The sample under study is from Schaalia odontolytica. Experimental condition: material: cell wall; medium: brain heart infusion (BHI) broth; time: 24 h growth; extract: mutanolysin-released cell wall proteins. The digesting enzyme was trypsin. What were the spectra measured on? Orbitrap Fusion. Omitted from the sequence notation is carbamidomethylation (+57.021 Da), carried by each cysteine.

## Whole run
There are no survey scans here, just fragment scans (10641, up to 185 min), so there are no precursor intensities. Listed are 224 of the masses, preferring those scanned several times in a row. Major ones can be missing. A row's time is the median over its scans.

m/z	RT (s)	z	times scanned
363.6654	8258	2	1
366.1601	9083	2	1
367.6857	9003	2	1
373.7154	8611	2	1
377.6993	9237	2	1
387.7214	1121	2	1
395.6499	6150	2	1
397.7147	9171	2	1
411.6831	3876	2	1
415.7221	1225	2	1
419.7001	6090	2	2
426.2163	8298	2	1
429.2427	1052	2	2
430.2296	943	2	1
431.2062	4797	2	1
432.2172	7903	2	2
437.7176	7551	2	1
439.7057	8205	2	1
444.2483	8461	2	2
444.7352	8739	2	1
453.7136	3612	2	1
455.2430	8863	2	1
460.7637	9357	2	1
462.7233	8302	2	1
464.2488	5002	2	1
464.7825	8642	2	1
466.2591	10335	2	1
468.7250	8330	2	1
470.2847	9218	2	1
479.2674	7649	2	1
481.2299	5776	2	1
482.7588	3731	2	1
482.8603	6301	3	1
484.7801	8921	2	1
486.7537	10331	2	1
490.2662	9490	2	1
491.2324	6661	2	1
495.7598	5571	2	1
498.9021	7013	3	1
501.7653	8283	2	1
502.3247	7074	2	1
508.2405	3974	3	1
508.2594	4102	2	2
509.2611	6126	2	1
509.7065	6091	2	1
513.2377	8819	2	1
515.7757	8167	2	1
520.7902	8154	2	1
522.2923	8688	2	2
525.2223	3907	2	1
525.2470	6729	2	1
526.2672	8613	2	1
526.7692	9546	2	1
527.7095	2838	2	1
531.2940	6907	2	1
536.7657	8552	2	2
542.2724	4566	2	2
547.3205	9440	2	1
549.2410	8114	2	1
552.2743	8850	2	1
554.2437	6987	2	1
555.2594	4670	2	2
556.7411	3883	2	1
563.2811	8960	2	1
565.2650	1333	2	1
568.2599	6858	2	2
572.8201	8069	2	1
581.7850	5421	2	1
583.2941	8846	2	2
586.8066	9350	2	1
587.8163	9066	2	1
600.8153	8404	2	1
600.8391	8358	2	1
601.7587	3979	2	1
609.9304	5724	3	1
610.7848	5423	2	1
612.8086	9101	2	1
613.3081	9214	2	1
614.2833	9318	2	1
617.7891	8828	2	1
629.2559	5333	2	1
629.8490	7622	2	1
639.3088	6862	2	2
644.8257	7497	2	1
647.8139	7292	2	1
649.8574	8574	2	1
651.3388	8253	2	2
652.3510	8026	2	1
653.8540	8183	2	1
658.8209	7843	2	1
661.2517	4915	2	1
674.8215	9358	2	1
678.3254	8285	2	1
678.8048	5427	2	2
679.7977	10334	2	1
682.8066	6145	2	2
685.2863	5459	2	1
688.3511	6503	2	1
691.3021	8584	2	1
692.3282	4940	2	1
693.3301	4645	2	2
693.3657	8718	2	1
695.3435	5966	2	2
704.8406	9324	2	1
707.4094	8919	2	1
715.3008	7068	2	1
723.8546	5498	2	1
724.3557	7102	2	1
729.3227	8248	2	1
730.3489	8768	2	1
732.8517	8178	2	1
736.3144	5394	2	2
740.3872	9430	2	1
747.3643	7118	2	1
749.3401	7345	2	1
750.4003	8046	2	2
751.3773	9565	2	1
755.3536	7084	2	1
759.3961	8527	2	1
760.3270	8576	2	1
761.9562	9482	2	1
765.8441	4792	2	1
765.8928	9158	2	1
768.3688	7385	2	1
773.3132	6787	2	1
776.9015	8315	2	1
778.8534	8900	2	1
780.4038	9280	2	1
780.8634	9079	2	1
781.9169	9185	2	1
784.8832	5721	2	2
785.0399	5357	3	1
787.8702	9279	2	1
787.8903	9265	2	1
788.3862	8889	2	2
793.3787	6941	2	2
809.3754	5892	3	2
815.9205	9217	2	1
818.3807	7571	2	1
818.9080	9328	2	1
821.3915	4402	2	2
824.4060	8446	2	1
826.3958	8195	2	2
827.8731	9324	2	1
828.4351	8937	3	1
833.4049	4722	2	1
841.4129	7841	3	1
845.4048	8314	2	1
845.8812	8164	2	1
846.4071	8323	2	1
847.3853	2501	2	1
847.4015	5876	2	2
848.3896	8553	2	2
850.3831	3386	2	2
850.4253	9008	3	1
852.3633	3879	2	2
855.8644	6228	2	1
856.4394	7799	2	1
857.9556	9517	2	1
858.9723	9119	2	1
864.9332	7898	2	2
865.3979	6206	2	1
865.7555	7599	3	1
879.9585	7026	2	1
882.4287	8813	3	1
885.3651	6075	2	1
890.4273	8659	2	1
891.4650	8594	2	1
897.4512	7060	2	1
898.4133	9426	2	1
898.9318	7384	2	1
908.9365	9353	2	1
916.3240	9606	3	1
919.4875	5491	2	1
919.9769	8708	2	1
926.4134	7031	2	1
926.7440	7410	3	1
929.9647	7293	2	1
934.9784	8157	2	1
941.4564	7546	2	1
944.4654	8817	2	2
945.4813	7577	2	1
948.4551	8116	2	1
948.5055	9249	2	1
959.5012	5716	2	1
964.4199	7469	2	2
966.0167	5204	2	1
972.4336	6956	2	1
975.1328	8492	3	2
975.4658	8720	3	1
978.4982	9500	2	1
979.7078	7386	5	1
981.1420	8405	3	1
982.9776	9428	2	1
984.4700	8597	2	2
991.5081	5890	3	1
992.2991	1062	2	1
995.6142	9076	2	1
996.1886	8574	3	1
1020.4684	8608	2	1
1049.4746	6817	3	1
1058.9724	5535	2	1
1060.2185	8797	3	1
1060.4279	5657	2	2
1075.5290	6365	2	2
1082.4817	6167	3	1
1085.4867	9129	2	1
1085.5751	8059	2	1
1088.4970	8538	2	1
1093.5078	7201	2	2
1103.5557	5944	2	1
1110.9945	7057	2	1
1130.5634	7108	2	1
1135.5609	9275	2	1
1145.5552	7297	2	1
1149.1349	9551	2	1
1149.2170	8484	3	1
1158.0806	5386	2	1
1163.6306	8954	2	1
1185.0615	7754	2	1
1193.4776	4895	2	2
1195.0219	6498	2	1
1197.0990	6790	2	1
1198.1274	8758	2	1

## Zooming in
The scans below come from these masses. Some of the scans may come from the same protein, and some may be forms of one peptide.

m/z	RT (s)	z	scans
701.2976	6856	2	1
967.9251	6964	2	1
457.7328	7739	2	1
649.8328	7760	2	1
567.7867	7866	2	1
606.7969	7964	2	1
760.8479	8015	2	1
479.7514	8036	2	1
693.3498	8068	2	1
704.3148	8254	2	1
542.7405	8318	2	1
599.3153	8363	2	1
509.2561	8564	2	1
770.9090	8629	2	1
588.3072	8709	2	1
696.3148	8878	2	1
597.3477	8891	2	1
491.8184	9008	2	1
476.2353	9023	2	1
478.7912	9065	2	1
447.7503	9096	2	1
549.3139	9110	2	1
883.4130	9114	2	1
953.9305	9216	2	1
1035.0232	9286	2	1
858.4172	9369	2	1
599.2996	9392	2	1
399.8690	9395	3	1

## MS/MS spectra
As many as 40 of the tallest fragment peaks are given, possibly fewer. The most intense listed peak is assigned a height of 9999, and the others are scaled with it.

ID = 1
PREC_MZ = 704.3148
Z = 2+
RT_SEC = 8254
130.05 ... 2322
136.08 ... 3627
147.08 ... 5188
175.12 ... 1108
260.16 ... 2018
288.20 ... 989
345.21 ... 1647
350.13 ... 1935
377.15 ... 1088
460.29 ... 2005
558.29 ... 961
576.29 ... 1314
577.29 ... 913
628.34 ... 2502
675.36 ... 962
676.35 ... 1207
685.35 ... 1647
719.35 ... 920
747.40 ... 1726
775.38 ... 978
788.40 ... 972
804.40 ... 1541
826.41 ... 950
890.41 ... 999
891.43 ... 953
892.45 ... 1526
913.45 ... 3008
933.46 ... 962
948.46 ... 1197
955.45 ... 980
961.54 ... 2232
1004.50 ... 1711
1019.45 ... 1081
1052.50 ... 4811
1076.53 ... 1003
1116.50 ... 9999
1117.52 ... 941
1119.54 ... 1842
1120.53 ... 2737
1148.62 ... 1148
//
Possible sequences:
1. GAYPEDM[Oxidation]PLENR, probability 99%
Protein: Protein translocase subunit SecA (secA, A0A0V8RSD0)
Fragment matches: 1116.50 y9, 1052.50 y9-CH4SO, 136.08 imm Y, 628.34 y5, 175.12 y1, 1019.45 y8, 890.41 y7, 955.45 y8-CH4SO, 775.38 y6, 826.41 y7-CH4SO

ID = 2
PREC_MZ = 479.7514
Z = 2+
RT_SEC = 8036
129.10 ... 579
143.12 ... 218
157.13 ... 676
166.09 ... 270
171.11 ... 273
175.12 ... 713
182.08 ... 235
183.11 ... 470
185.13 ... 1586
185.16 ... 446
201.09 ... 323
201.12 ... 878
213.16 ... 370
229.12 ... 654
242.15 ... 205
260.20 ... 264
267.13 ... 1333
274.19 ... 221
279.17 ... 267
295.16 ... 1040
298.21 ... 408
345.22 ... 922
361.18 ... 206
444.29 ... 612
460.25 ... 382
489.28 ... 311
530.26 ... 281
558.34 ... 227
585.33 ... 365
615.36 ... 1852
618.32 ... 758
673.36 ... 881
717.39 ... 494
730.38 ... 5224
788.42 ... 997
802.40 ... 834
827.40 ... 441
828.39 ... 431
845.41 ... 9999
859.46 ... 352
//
Possible sequences:
1. IDDGNVAVR, probability 99%
Protein: Pyruvate kinase (pyk, A0A2I1I2S7)
Fragment matches: 845.41 y8, 730.38 y7, 615.36 y6, 345.22 y3, 201.12 a2, 175.12 y1, 229.12 b2, 444.29 y4, 827.40 y8-H2O, 828.39 y8-NH3, 171.11 internal-VA, 558.34 y5, 274.19 y2, 143.12 internal-VA-CO

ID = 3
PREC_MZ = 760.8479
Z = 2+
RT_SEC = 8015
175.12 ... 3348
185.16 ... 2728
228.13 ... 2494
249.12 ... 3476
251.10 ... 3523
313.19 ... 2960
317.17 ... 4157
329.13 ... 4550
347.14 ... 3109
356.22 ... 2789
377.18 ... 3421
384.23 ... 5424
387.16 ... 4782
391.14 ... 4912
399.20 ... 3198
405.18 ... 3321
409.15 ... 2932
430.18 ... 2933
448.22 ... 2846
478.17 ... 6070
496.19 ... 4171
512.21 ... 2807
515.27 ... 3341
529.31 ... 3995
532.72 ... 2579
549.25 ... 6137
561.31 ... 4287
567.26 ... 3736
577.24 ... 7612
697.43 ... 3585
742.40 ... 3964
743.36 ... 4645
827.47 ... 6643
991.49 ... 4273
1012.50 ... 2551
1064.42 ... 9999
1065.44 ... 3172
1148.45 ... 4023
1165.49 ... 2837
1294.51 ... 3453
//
Possible sequences:
1. IIETPCAECSGAGR, probability 65%
Protein: Chaperone protein DnaJ (dnaJ, A0A0V8RSQ7), if the peptide is right
Fragment matches: 1064.42 y10, 1148.45 y11-NH3, 1294.51 y12, 175.12 y1, 1165.49 y11, 356.22 b3, 532.72 y10^2

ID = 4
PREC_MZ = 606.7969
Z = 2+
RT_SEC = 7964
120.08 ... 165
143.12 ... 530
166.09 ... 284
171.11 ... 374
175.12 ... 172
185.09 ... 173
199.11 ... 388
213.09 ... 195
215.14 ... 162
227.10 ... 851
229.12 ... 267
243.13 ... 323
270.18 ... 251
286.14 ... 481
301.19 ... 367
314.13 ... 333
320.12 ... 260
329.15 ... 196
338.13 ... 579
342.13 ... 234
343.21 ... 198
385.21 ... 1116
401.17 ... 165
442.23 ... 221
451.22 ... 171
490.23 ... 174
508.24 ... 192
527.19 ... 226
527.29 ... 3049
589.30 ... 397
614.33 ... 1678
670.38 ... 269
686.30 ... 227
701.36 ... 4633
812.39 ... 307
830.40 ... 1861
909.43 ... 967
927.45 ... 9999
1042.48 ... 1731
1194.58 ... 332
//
Possible sequences:
1. GLDPESSPSPAR, probability 99%
Protein: ABC transporter substrate-binding protein (APY09_06035, A0A0V8RSQ9)
Fragment matches: 927.45 y9, 701.36 y7, 527.29 y5, 830.40 y8, 1042.48 y10, 614.33 y6, 227.10 internal-PE, 143.12 a2, 286.14 b3, 199.11 internal-PE-CO, 171.11 b2, 314.13 internal-PES, 812.39 y8-H2O, 229.12 internal-LD, 342.13 internal-DPE, 686.30 b7, 343.21 y3, 213.09 internal-DP, 185.09 internal-SP, 175.12 y1, 401.17 internal-PESS

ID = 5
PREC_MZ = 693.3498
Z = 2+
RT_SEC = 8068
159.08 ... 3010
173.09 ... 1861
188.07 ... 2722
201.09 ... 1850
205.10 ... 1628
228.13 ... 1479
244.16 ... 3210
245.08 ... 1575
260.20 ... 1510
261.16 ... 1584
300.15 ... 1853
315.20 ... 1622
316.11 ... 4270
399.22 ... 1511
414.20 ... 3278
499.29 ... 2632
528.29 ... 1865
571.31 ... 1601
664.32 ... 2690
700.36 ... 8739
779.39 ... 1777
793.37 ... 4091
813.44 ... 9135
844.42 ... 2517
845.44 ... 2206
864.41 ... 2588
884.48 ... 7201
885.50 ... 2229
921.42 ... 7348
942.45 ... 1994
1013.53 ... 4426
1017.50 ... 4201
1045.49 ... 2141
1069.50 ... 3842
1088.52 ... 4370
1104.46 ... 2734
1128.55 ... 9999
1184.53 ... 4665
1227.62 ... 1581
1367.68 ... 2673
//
Possible sequences:
1. SAVDEAIEQQAPK, probability 99%
Protein: ABC transporter substrate-binding protein (APY09_06035, A0A0V8RSQ9)
Fragment matches: 1128.55 y10, 813.44 y7, 700.36 y6, 884.48 y8, 1013.53 y9, 316.11 internal-DEA, 244.16 y2, 159.08 b2, 315.20 y3, 571.31 y5, 1227.62 y11

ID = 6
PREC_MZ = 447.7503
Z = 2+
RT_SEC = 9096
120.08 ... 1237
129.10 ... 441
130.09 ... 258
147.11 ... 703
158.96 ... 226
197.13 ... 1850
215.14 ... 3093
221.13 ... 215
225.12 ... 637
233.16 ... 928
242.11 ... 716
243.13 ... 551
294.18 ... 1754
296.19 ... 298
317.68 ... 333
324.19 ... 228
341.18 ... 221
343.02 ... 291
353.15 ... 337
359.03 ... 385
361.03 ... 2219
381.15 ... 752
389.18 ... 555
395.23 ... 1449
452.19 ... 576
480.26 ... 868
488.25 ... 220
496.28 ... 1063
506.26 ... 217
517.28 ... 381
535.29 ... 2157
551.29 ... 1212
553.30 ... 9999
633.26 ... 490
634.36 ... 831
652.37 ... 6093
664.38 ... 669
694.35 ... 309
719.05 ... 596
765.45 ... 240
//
Possible sequences:
1. ELVGTTFK, probability 99%
Protein: Pyruvate kinase (pyk, A0A2I1I2S7)
Fragment matches: 553.30 y5, 652.37 y6, 215.14 a2, 535.29 y5-H2O, 294.18 y2, 395.23 y3, 120.08 imm F, 496.28 y4, 147.11 y1, 225.12 b2-H2O, 243.13 b2, 129.10 y1-H2O, 317.68 y6-H2O^2, 130.09 y1-NH3, 765.45 y7, 324.19 b3-H2O

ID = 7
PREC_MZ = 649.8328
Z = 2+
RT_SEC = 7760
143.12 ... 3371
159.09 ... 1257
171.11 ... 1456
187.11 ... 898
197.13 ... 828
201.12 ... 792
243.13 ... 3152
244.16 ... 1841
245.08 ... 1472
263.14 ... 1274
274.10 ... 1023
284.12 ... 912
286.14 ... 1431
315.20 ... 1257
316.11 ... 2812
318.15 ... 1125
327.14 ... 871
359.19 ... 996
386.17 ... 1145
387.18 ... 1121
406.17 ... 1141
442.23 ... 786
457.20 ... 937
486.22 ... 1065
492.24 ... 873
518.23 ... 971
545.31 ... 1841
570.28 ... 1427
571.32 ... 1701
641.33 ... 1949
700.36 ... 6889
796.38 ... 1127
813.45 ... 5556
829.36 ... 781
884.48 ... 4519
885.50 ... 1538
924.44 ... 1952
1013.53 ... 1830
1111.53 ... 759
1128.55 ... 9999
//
Compared with scan 5, this peptide measures about 87.03 Da lighter. The peaks in common include that scan's y2, y3, y5, y6, y7, y8, y9 and y10.
Possible sequences:
1. AVDEAIEQQAPK, probability 99%
Protein: ABC transporter substrate-binding protein (APY09_06035, A0A0V8RSQ9)
Fragment matches: 1128.55 y10, 700.36 y6, 813.45 y7, 884.48 y8, 143.12 a2, 243.13 internal-IE, 316.11 internal-DEA, 244.16 y2, 1013.53 y9, 571.32 y5, 245.08 internal-DE, 171.11 b2, 286.14 b3, 315.20 y3, 386.17 internal-EQQ, 486.22 b5, 457.20 internal-EQQA, 442.23 internal-AIEQ, 1111.53 y10-NH3

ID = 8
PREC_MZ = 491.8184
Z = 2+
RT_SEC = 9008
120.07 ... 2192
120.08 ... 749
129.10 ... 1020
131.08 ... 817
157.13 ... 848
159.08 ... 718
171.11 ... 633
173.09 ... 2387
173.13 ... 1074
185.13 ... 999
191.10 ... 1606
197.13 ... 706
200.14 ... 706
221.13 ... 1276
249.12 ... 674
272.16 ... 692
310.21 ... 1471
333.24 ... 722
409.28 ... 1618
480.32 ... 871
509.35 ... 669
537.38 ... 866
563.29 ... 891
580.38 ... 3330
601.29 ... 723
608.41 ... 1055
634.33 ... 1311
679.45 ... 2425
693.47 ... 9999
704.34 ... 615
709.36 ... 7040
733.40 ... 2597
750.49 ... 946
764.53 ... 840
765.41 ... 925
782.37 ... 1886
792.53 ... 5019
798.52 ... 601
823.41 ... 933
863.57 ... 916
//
Possible sequences:
1. IAAKPVIVAT, probability 99%
Protein: Pyruvate kinase (pyk, A0A2I1I2S7)
Fragment matches: 693.47 b7, 792.53 b8, 580.38 b6, 173.09 y2-H2O, 120.07 y1, 409.28 internal-PVIV, 191.10 y2, 310.21 internal-PVI, 185.13 b2, 863.57 b9, 480.32 internal-PVIVA, 157.13 a2, 197.13 internal-PV, 200.14 internal-AK, 272.16 y3-H2O, 171.11 internal-VA, 798.52 y8

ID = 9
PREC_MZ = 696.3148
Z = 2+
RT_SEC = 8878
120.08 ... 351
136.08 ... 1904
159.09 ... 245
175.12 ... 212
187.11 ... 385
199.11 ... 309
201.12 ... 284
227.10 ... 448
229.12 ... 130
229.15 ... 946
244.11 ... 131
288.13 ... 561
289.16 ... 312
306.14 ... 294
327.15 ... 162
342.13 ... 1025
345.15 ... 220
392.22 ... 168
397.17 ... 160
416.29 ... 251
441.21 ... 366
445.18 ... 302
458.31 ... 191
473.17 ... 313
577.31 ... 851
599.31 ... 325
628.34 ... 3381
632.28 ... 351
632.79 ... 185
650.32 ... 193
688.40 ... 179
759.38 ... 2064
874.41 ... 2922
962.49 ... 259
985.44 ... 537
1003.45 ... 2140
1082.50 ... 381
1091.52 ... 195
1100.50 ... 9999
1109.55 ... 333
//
Against scan 1, the neutral mass is about 16.00 Da lighter. Recurring here: scan 1's y1 and y5. Moved by the same mass: scan 1's y6 to 759.38, y7 to 874.41, y8 to 1003.45, y9 to 1100.50.
Possible sequences:
1. GAYPEDMPLENR, probability 99%
Protein: Protein translocase subunit SecA (secA, A0A0V8RSD0)
Fragment matches: 1100.50 y9, 628.34 y5, 874.41 y7, 1003.45 y8, 759.38 y6, 136.08 imm Y, 342.13 internal-PED, 985.44 y8-H2O, 227.10 internal-PE, 1082.50 y9-H2O, 473.17 internal-PEDM, 289.16 y2, 199.11 internal-PE-CO, 175.12 y1

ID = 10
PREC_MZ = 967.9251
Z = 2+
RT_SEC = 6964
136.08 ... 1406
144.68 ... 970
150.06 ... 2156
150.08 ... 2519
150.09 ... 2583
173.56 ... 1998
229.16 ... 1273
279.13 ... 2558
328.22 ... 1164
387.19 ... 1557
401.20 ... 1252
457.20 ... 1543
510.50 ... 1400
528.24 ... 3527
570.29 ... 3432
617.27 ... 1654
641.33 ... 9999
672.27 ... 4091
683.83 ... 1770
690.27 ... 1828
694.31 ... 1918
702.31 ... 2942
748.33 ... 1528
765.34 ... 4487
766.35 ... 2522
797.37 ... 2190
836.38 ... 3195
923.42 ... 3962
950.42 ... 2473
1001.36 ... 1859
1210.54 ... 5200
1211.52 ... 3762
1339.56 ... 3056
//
Possible sequences:
1. VSYSSAEGTESAASSSSGNR selected as M+1, probability 90%
Protein: Protein translocase subunit SecA (secA, A0A0V8RSD0)
Fragment matches: 1210.54 y13, 765.34 y8, 923.42 y10, 836.38 y9, 1339.56 y14, 694.31 y7, 748.33 y8-NH3, 136.08 imm Y

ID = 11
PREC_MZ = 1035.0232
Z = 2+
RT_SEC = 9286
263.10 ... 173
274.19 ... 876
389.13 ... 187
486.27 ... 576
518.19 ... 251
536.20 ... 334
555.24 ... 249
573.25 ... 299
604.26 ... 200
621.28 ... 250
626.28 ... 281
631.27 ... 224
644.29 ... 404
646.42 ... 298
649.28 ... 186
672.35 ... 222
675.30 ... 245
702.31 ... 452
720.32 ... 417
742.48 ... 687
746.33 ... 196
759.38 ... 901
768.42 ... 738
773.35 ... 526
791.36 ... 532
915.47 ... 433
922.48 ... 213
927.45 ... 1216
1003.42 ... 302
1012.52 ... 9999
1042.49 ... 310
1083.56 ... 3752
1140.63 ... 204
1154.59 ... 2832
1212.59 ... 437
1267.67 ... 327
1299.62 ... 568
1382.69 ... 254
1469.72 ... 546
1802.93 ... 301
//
Possible sequences:
1. TGLTQVGISGLDPESSPSPAR, probability 90%
Protein: ABC transporter substrate-binding protein (APY09_06035, A0A0V8RSQ9)
Fragment matches: 927.45 y9, 1299.62 y13, 1469.72 y15, 1212.59 y12, 1042.49 y10

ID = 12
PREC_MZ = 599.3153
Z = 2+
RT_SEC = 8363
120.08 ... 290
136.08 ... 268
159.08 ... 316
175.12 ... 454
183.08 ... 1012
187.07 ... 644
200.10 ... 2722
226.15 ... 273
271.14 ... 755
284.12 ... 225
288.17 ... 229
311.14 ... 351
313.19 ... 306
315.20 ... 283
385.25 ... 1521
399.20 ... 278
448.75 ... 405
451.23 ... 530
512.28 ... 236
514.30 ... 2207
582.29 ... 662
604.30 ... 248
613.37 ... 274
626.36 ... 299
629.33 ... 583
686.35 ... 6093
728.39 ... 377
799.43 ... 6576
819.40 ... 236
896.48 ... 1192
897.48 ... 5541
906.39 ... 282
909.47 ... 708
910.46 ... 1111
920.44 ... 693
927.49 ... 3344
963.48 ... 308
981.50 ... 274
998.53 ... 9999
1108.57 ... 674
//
Possible sequences:
1. AQAQLGDEPIR, probability 99%
Protein: Protein translocase subunit SecA (secA, A0A0V8RSD0)
Fragment matches: 998.53 y9, 799.43 y7, 686.35 y6, 927.49 y8, 200.10 b2, 514.30 y4, 385.25 y3, 910.46 y8-NH3, 183.08 b2-NH3, 271.14 b3, 909.47 y8-H2O, 1108.57 y10-H2O, 629.33 y5, 175.12 y1, 313.19 internal-AQL, 399.20 b4, 981.50 y9-NH3, 512.28 b5

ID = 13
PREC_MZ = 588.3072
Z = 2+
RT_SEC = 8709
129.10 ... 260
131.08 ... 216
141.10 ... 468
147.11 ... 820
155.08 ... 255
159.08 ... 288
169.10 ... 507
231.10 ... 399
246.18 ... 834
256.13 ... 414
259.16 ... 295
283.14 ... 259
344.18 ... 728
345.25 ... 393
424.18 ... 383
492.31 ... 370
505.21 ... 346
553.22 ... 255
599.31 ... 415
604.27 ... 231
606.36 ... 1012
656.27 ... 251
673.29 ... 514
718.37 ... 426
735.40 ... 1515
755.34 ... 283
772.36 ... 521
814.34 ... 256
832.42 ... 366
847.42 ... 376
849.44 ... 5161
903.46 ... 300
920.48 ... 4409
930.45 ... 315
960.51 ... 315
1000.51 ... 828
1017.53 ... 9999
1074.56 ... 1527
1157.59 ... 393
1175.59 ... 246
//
Possible sequences: no peptide assigned

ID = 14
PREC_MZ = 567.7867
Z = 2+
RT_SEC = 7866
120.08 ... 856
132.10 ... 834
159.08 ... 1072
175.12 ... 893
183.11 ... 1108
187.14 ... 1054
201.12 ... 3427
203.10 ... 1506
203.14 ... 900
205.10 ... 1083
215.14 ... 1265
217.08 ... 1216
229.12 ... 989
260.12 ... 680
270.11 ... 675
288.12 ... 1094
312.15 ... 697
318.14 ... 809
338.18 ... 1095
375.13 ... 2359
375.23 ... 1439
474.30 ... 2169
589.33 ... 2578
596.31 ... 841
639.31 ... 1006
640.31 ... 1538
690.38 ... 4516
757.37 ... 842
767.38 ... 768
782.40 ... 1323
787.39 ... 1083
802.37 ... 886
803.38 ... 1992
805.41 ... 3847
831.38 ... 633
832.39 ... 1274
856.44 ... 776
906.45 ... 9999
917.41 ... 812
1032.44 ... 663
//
Possible sequences:
1. EVTDTDVVTR, probability 99%
Protein: Pyruvate kinase (pyk, A0A2I1I2S7)
Fragment matches: 906.45 y8, 690.38 y6, 805.41 y7, 201.12 a2, 589.33 y5, 474.30 y4, 375.23 y3, 217.08 internal-TD, 787.39 y7-H2O, 229.12 b2, 175.12 y1, 312.15 b3-H2O

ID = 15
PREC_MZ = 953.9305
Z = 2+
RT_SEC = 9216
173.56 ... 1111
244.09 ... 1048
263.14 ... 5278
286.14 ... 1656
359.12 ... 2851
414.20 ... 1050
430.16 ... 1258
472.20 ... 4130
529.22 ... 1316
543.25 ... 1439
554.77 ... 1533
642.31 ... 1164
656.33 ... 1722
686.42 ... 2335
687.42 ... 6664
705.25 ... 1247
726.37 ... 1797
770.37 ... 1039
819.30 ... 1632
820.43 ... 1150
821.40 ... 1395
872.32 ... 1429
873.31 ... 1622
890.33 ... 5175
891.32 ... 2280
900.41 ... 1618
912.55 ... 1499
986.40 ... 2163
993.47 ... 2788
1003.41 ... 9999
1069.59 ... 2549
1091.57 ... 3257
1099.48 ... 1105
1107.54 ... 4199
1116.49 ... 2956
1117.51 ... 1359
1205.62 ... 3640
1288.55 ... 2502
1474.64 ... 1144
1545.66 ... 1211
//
Possible sequences:
1. AEASDCANAILDGADAVML, probability 90%
Protein: Pyruvate kinase (pyk, A0A2I1I2S7)
Fragment matches: 1003.41 b10, 263.14 y2, 890.33 b9, 1116.49 b11, 359.12 internal-DGAD, 1288.55 b13, 986.40 b10-NH3, 286.14 internal-LDG, 819.30 b8, 873.31 b9-NH3, 872.32 b9-H2O, 705.25 b7, 1545.66 b16, 1099.48 b11-NH3, 244.09 internal-DGA

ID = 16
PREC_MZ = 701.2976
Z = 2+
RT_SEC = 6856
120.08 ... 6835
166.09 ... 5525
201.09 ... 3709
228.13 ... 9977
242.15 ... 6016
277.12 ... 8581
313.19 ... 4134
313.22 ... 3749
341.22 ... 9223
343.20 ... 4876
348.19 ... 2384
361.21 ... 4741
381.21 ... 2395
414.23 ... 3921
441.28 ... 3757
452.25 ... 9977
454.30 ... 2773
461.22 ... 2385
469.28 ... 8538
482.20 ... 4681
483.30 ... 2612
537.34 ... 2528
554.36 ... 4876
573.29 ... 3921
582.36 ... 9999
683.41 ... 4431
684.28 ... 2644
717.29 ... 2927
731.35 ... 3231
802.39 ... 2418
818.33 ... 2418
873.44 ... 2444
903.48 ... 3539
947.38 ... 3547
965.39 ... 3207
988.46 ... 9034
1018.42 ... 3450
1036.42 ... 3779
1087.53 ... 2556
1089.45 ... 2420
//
Possible sequences:
1. SGMTGTAETEAAEF, probability 60%
Protein: Protein translocase subunit SecA (secA, A0A0V8RSD0), if the peptide is right
Fragment matches: 277.12 y2-H2O, 120.08 imm F, 166.09 y1, 1036.42 b11, 947.38 b10-H2O, 1018.42 b11-H2O, 965.39 b10, 717.29 b8-H2O, 1089.45 b12-H2O, 818.33 b9-H2O

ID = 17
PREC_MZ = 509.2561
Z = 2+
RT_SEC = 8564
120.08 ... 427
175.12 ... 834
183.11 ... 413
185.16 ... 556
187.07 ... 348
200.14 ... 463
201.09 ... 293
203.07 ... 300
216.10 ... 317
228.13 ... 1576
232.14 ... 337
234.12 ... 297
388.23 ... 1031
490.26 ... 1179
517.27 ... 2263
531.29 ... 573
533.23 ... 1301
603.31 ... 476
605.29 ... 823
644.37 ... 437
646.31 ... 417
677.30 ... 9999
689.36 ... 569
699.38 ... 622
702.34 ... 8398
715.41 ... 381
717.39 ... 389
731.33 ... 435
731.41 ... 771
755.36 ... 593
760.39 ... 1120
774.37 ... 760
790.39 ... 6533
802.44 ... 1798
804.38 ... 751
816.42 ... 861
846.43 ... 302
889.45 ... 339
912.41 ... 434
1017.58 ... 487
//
Possible sequences:
1. AGVICEAAAR, probability 90%
Protein: Pyruvate kinase (pyk, A0A2I1I2S7)
Fragment matches: 677.30 y6, 790.39 y7, 517.27 y5, 228.13 b3, 388.23 y4, 175.12 y1, 200.14 a3, 889.45 y8, 201.09 internal-EA

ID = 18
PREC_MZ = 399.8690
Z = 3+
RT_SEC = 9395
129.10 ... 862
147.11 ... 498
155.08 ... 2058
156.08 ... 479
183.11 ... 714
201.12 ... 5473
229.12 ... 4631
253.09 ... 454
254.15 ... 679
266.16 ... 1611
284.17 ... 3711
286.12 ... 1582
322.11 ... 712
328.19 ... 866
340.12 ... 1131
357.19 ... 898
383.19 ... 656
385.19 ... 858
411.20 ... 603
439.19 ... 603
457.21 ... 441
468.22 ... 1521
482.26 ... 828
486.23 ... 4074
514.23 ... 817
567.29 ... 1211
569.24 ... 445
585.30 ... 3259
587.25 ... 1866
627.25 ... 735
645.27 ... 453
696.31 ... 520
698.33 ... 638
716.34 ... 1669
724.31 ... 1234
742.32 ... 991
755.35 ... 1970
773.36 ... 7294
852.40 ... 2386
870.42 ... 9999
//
Possible sequences:
1. VEVPGMVSDHK, probability 99%
Protein: Pyruvate kinase (pyk, A0A2I1I2S7)
Fragment matches: 870.42 y8, 773.36 y7, 201.12 a2, 229.12 b2, 486.23 y4, 284.17 y2, 585.30 y5, 852.40 y8-H2O, 155.08 internal-PG, 755.35 y7-H2O, 587.25 internal-PGMVSD, 716.34 y6, 266.16 y2-H2O, 286.12 internal-PGM, 468.22 y4-H2O, 567.29 y5-H2O, 340.12 internal-SDH, 328.19 b3, 129.10 y1-H2O, 385.19 internal-VPGM, 482.26 b5, 322.11 internal-SDH-H2O, 254.15 internal-VPG, 383.19 internal-EVPG, 698.33 y6-H2O, 439.19 internal-VSDH, 147.11 y1, 253.09 internal-DH

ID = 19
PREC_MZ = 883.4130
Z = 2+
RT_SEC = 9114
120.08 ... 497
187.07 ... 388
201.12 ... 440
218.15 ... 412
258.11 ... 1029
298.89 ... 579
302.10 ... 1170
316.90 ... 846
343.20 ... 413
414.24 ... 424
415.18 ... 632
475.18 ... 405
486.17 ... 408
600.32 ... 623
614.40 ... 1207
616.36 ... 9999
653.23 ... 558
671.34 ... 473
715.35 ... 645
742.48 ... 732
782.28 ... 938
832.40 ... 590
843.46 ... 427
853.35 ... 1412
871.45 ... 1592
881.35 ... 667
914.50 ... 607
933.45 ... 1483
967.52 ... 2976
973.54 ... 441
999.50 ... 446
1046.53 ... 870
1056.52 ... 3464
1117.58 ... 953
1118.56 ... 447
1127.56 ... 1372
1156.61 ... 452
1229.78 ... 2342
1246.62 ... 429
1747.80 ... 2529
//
Possible sequences:
1. QEDFEALTDEELQAK, probability 90%
Protein: Protein translocase subunit SecA (secA, A0A0V8RSD0)
Fragment matches: 933.45 y8, 258.11 b2, 1117.58 y10, 1046.53 y9, 832.40 y7, 120.08 imm F, 201.12 y2-NH3, 1246.62 y11, 218.15 y2

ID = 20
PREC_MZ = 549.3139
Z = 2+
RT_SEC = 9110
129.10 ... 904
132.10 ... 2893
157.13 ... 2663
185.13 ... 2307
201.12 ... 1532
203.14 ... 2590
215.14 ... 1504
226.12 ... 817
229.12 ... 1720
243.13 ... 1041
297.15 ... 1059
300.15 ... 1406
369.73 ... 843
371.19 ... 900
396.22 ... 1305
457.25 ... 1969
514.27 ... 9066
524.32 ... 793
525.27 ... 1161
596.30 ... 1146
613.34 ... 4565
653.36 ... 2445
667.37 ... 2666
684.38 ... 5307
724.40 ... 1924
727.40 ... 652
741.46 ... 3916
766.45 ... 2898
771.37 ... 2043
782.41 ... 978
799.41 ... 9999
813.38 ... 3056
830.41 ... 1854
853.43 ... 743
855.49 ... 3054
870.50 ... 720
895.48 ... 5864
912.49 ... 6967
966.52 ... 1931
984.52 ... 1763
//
Possible sequences:
1. IEKPQAVEAL, probability 99%
Protein: Pyruvate kinase (pyk, A0A2I1I2S7)
Fragment matches: 895.48 b8, 855.49 y8, 766.45 b7, 132.10 y1, 667.37 b6, 203.14 y2, 185.13 y2-H2O, 966.52 b9, 984.52 y9, 215.14 a2, 300.15 internal-AVE, 396.22 internal-PQAV, 525.27 internal-PQAVE, 596.30 internal-PQAVEA, 297.15 internal-PQA, 243.13 b2, 371.19 internal-AVEA, 727.40 y7

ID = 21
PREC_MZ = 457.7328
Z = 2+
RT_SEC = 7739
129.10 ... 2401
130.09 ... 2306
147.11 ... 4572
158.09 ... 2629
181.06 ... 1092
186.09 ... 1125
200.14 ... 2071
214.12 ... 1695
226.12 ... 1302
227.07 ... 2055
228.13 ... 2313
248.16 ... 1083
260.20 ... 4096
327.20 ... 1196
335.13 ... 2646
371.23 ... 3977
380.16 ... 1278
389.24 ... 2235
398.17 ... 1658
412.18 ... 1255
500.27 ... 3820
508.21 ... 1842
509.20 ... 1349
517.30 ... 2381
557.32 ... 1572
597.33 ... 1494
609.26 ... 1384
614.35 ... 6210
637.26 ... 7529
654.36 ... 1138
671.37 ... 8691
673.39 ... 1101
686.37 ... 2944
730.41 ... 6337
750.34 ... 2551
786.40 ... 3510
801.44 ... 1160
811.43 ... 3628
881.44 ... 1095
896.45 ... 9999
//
Possible sequences:
1. QDGPQELK, probability 99%
Protein: Pyruvate kinase (pyk, A0A2I1I2S7)
Fragment matches: 671.37 y6, 637.26 b6-H2O, 614.35 y5, 147.11 y1, 260.20 y2, 371.23 y3-H2O, 500.27 y4-NH3, 786.40 y7, 750.34 b7-H2O, 129.10 y1-H2O, 517.30 y4, 130.09 y1-NH3, 389.24 y3, 227.07 b2-NH3, 508.21 b5-H2O, 398.17 b4, 597.33 y5-NH3, 509.20 b5-NH3, 226.12 internal-PQ, 380.16 b4-H2O, 412.18 internal-GPQE

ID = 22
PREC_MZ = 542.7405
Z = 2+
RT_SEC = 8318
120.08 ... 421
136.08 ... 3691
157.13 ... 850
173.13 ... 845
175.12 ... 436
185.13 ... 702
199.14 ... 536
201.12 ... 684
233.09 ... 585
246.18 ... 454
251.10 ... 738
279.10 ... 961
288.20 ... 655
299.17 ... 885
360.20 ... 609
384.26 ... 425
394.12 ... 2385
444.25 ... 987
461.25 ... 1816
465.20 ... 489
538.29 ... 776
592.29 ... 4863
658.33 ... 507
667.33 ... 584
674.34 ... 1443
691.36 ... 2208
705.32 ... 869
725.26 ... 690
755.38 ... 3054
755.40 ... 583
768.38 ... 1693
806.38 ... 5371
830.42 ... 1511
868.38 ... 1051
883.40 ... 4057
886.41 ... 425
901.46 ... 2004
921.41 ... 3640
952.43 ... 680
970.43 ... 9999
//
Possible sequences:
1. YDDVMTGQR, probability 99%
Protein: Protein translocase subunit SecA (secA, A0A0V8RSD0)
Fragment matches: 806.38 y7, 592.29 y5, 136.08 imm Y, 921.41 y8, 394.12 b3, 691.36 y6, 461.25 y4, 674.34 y6-NH3, 279.10 b2, 251.10 a2, 360.20 y3, 175.12 y1

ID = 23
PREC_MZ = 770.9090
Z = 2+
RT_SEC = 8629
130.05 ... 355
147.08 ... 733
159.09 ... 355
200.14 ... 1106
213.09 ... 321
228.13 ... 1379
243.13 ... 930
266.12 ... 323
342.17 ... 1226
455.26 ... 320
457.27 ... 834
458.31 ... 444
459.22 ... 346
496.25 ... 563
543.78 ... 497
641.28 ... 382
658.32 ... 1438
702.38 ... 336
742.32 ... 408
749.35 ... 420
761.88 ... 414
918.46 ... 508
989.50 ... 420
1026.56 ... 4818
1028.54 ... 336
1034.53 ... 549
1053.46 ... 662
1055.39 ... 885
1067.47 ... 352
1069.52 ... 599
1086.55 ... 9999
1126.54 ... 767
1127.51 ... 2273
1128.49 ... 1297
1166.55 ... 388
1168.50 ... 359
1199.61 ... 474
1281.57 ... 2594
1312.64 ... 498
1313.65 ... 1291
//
Possible sequences:
1. NINIPAGASEGTQIR, probability 90%
Protein: Chaperone protein DnaJ (dnaJ, A0A0V8RSQ7)
Fragment matches: 1086.55 y11, 228.13 b2, 200.14 a2, 1069.52 y11-NH3, 918.46 y9, 543.78 y11^2, 989.50 y10, 455.26 b4

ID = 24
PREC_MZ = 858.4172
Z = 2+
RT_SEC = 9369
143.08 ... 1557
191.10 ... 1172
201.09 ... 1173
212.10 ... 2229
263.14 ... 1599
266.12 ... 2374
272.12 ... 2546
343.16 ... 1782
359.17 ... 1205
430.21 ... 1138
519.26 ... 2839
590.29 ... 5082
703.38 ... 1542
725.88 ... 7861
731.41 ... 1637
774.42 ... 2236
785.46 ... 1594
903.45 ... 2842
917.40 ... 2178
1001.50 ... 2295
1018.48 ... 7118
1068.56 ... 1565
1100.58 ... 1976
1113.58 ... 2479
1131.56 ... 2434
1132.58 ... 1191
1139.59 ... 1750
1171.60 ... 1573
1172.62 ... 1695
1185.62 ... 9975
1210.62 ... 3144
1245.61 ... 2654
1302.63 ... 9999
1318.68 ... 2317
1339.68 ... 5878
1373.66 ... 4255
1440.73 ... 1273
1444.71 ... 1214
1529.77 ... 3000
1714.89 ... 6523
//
Possible sequences:
1. AAEAAGNLDEAIAGWEK, probability 99%
Protein: Thioredoxin (APY09_06690, A0A0V8RST4)
Fragment matches: 1302.63 y12, 1018.48 y9, 590.29 y5, 1373.66 y13, 903.45 y8, 519.26 y4, 1245.61 y11, 272.12 b3, 1131.56 y10, 774.42 y7, 343.16 b4, 143.08 b2, 703.38 y6, 1444.71 y14, 201.09 internal-AE

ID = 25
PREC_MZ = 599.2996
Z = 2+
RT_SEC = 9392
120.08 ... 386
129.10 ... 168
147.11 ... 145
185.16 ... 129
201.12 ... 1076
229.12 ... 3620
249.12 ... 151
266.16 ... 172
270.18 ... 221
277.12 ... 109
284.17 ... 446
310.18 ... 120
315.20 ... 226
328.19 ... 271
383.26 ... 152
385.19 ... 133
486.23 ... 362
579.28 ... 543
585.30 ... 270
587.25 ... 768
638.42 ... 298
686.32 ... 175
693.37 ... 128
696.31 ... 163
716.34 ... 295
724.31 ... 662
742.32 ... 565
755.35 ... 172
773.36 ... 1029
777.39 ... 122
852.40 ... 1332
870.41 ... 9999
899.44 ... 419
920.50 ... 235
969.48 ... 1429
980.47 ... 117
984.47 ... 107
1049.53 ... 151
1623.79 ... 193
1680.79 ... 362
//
The same neutral mass as scan 18, in a different charge state and at about the same time. Recurring here: scan 18's b3, y1, y2, y4, y5, y6, y7 and y8.
Possible sequences:
1. VEVPGMVSDHK, probability 99%
Protein: Pyruvate kinase (pyk, A0A2I1I2S7)
Fragment matches: 870.41 y8, 229.12 b2, 969.48 y9, 852.40 y8-H2O, 201.12 a2, 773.36 y7, 587.25 internal-PGMVSD, 284.17 y2, 486.23 y4, 716.34 y6, 328.19 b3, 585.30 y5, 266.16 y2-H2O, 755.35 y7-H2O, 129.10 y1-H2O, 147.11 y1, 385.19 internal-VPGM, 310.18 b3-H2O

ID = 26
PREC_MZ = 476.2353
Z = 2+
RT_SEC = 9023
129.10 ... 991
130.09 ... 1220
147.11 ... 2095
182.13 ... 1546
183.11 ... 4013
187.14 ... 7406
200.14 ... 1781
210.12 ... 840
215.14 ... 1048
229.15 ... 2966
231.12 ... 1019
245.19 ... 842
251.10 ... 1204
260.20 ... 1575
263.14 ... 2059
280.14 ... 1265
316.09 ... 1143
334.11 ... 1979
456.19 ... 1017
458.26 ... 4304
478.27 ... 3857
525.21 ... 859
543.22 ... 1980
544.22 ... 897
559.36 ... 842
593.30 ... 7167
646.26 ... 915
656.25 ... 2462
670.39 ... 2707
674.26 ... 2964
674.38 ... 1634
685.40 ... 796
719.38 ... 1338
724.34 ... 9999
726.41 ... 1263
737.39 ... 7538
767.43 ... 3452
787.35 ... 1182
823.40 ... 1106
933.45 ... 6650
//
Possible sequences:
1. QVMDSMIK, probability 99%
Protein: Pyruvate kinase (pyk, A0A2I1I2S7)
Fragment matches: 724.34 y6, 593.30 y5, 478.27 y4, 674.26 b6-H2O, 147.11 y1, 543.22 b5-H2O, 334.11 internal-MDS, 200.14 a2, 260.20 y2, 130.09 y1-NH3, 787.35 b7-H2O, 316.09 internal-MDS-H2O, 823.40 y7, 456.19 b4-H2O, 129.10 y1-H2O, 210.12 b2-H2O

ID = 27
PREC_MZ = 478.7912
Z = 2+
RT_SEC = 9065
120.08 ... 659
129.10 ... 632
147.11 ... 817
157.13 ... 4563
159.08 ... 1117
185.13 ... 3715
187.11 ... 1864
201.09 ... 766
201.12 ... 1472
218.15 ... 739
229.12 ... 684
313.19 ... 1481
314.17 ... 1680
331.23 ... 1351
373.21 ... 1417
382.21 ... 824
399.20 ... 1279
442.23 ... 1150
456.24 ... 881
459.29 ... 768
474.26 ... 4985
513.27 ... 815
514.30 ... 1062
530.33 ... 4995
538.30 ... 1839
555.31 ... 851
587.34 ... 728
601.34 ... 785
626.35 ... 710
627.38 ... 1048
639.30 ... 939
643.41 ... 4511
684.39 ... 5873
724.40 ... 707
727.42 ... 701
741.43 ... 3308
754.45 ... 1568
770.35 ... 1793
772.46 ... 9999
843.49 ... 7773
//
Possible sequences:
1. LAEIAQIAK, probability 99%
Protein: ABC transporter substrate-binding protein (APY09_06035, A0A0V8RSQ9)
Fragment matches: 772.46 y7, 843.49 y8, 530.33 y5, 157.13 a2, 643.41 y6, 185.13 b2, 314.17 b3, 754.45 y7-H2O, 313.19 internal-IAQ, 201.12 y2-NH3, 331.23 y3, 442.23 internal-EIAQ, 147.11 y1, 459.29 y4, 201.09 internal-AE, 218.15 y2, 626.35 b6, 129.10 y1-H2O

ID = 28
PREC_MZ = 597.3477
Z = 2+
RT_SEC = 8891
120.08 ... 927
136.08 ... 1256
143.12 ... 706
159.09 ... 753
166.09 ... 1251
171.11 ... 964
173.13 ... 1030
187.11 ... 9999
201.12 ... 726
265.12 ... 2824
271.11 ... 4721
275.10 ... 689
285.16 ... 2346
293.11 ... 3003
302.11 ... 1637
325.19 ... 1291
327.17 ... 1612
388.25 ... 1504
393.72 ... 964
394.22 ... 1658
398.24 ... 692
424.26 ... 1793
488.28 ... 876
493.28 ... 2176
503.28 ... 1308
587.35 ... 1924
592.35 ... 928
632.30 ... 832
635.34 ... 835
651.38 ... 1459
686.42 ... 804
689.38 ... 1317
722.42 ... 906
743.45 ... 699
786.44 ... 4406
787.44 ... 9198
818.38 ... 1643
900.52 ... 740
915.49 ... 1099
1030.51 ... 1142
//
Possible sequences:
1. GLNLPGVAVSVPA, probability 99%
Protein: Pyruvate kinase (pyk, A0A2I1I2S7)
Fragment matches: 187.11 y2, 285.16 b3, 424.26 internal-PGVAV, 651.38 b7, 325.19 internal-NLP, 171.11 b2, 722.42 b8, 143.12 a2, 398.24 b4

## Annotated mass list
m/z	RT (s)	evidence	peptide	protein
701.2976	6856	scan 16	SGMTGTAETEAAEF (uncertain)	secA, if the peptide is right
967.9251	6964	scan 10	VSYSSAEGTESAASSSSGNR selected as M+1	secA
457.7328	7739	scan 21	QDGPQELK	pyk
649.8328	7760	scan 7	AVDEAIEQQAPK	ABC transporter substrate-binding protein (A0A0V8RSQ9)
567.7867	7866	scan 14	EVTDTDVVTR	pyk
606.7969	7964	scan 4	GLDPESSPSPAR	ABC transporter substrate-binding protein (A0A0V8RSQ9)
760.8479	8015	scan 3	IIETPCAECSGAGR (uncertain)	dnaJ, if the peptide is right
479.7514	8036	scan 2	IDDGNVAVR	pyk
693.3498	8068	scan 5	SAVDEAIEQQAPK	ABC transporter substrate-binding protein (A0A0V8RSQ9)
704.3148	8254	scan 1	GAYPEDM[Oxidation]PLENR	secA
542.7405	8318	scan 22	YDDVMTGQR	secA
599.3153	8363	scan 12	AQAQLGDEPIR	secA
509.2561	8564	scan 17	AGVICEAAAR	pyk
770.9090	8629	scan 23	NINIPAGASEGTQIR	dnaJ
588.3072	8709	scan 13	unassigned	-
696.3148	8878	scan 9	GAYPEDMPLENR	secA
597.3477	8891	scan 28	GLNLPGVAVSVPA	pyk
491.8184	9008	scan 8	IAAKPVIVAT	pyk
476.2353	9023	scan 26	QVMDSMIK	pyk
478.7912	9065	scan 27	LAEIAQIAK	ABC transporter substrate-binding protein (A0A0V8RSQ9)
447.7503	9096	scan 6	ELVGTTFK	pyk
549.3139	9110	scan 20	IEKPQAVEAL	pyk
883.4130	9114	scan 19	QEDFEALTDEELQAK	secA
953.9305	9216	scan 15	AEASDCANAILDGADAVML	pyk
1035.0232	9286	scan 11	TGLTQVGISGLDPESSPSPAR	ABC transporter substrate-binding protein (A0A0V8RSQ9)
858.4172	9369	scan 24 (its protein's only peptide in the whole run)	AAEAAGNLDEAIAGWEK	Thioredoxin (A0A0V8RST4) (rests on one peptide)
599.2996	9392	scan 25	VEVPGMVSDHK	pyk
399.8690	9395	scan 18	VEVPGMVSDHK	pyk

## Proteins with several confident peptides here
- Scans 1, 9, 10, 12, 19 and 22: 5 peptides of Protein translocase subunit SecA (secA, A0A0V8RSD0). These scans cover residues 30-44, 608-619, 646-654, 760-770 and 916-935 of its 948 residues. Scan 16 may belong here too.
- Scans 2, 6, 8, 14, 15, 17, 18, 20, 21, 25, 26 and 28: 11 peptides of Pyruvate kinase (pyk, A0A2I1I2S7). These scans cover residues 78-85, 102-109, 123-131, 134-167, 218-227, 266-283, 290-308 and 351-360 of its 481 residues.
- Scans 4, 5, 7, 11 and 27: 5 peptides of ABC transporter substrate-binding protein (APY09_06035, A0A0V8RSQ9). These scans cover residues 100-112 and 254-283 of its 346 residues.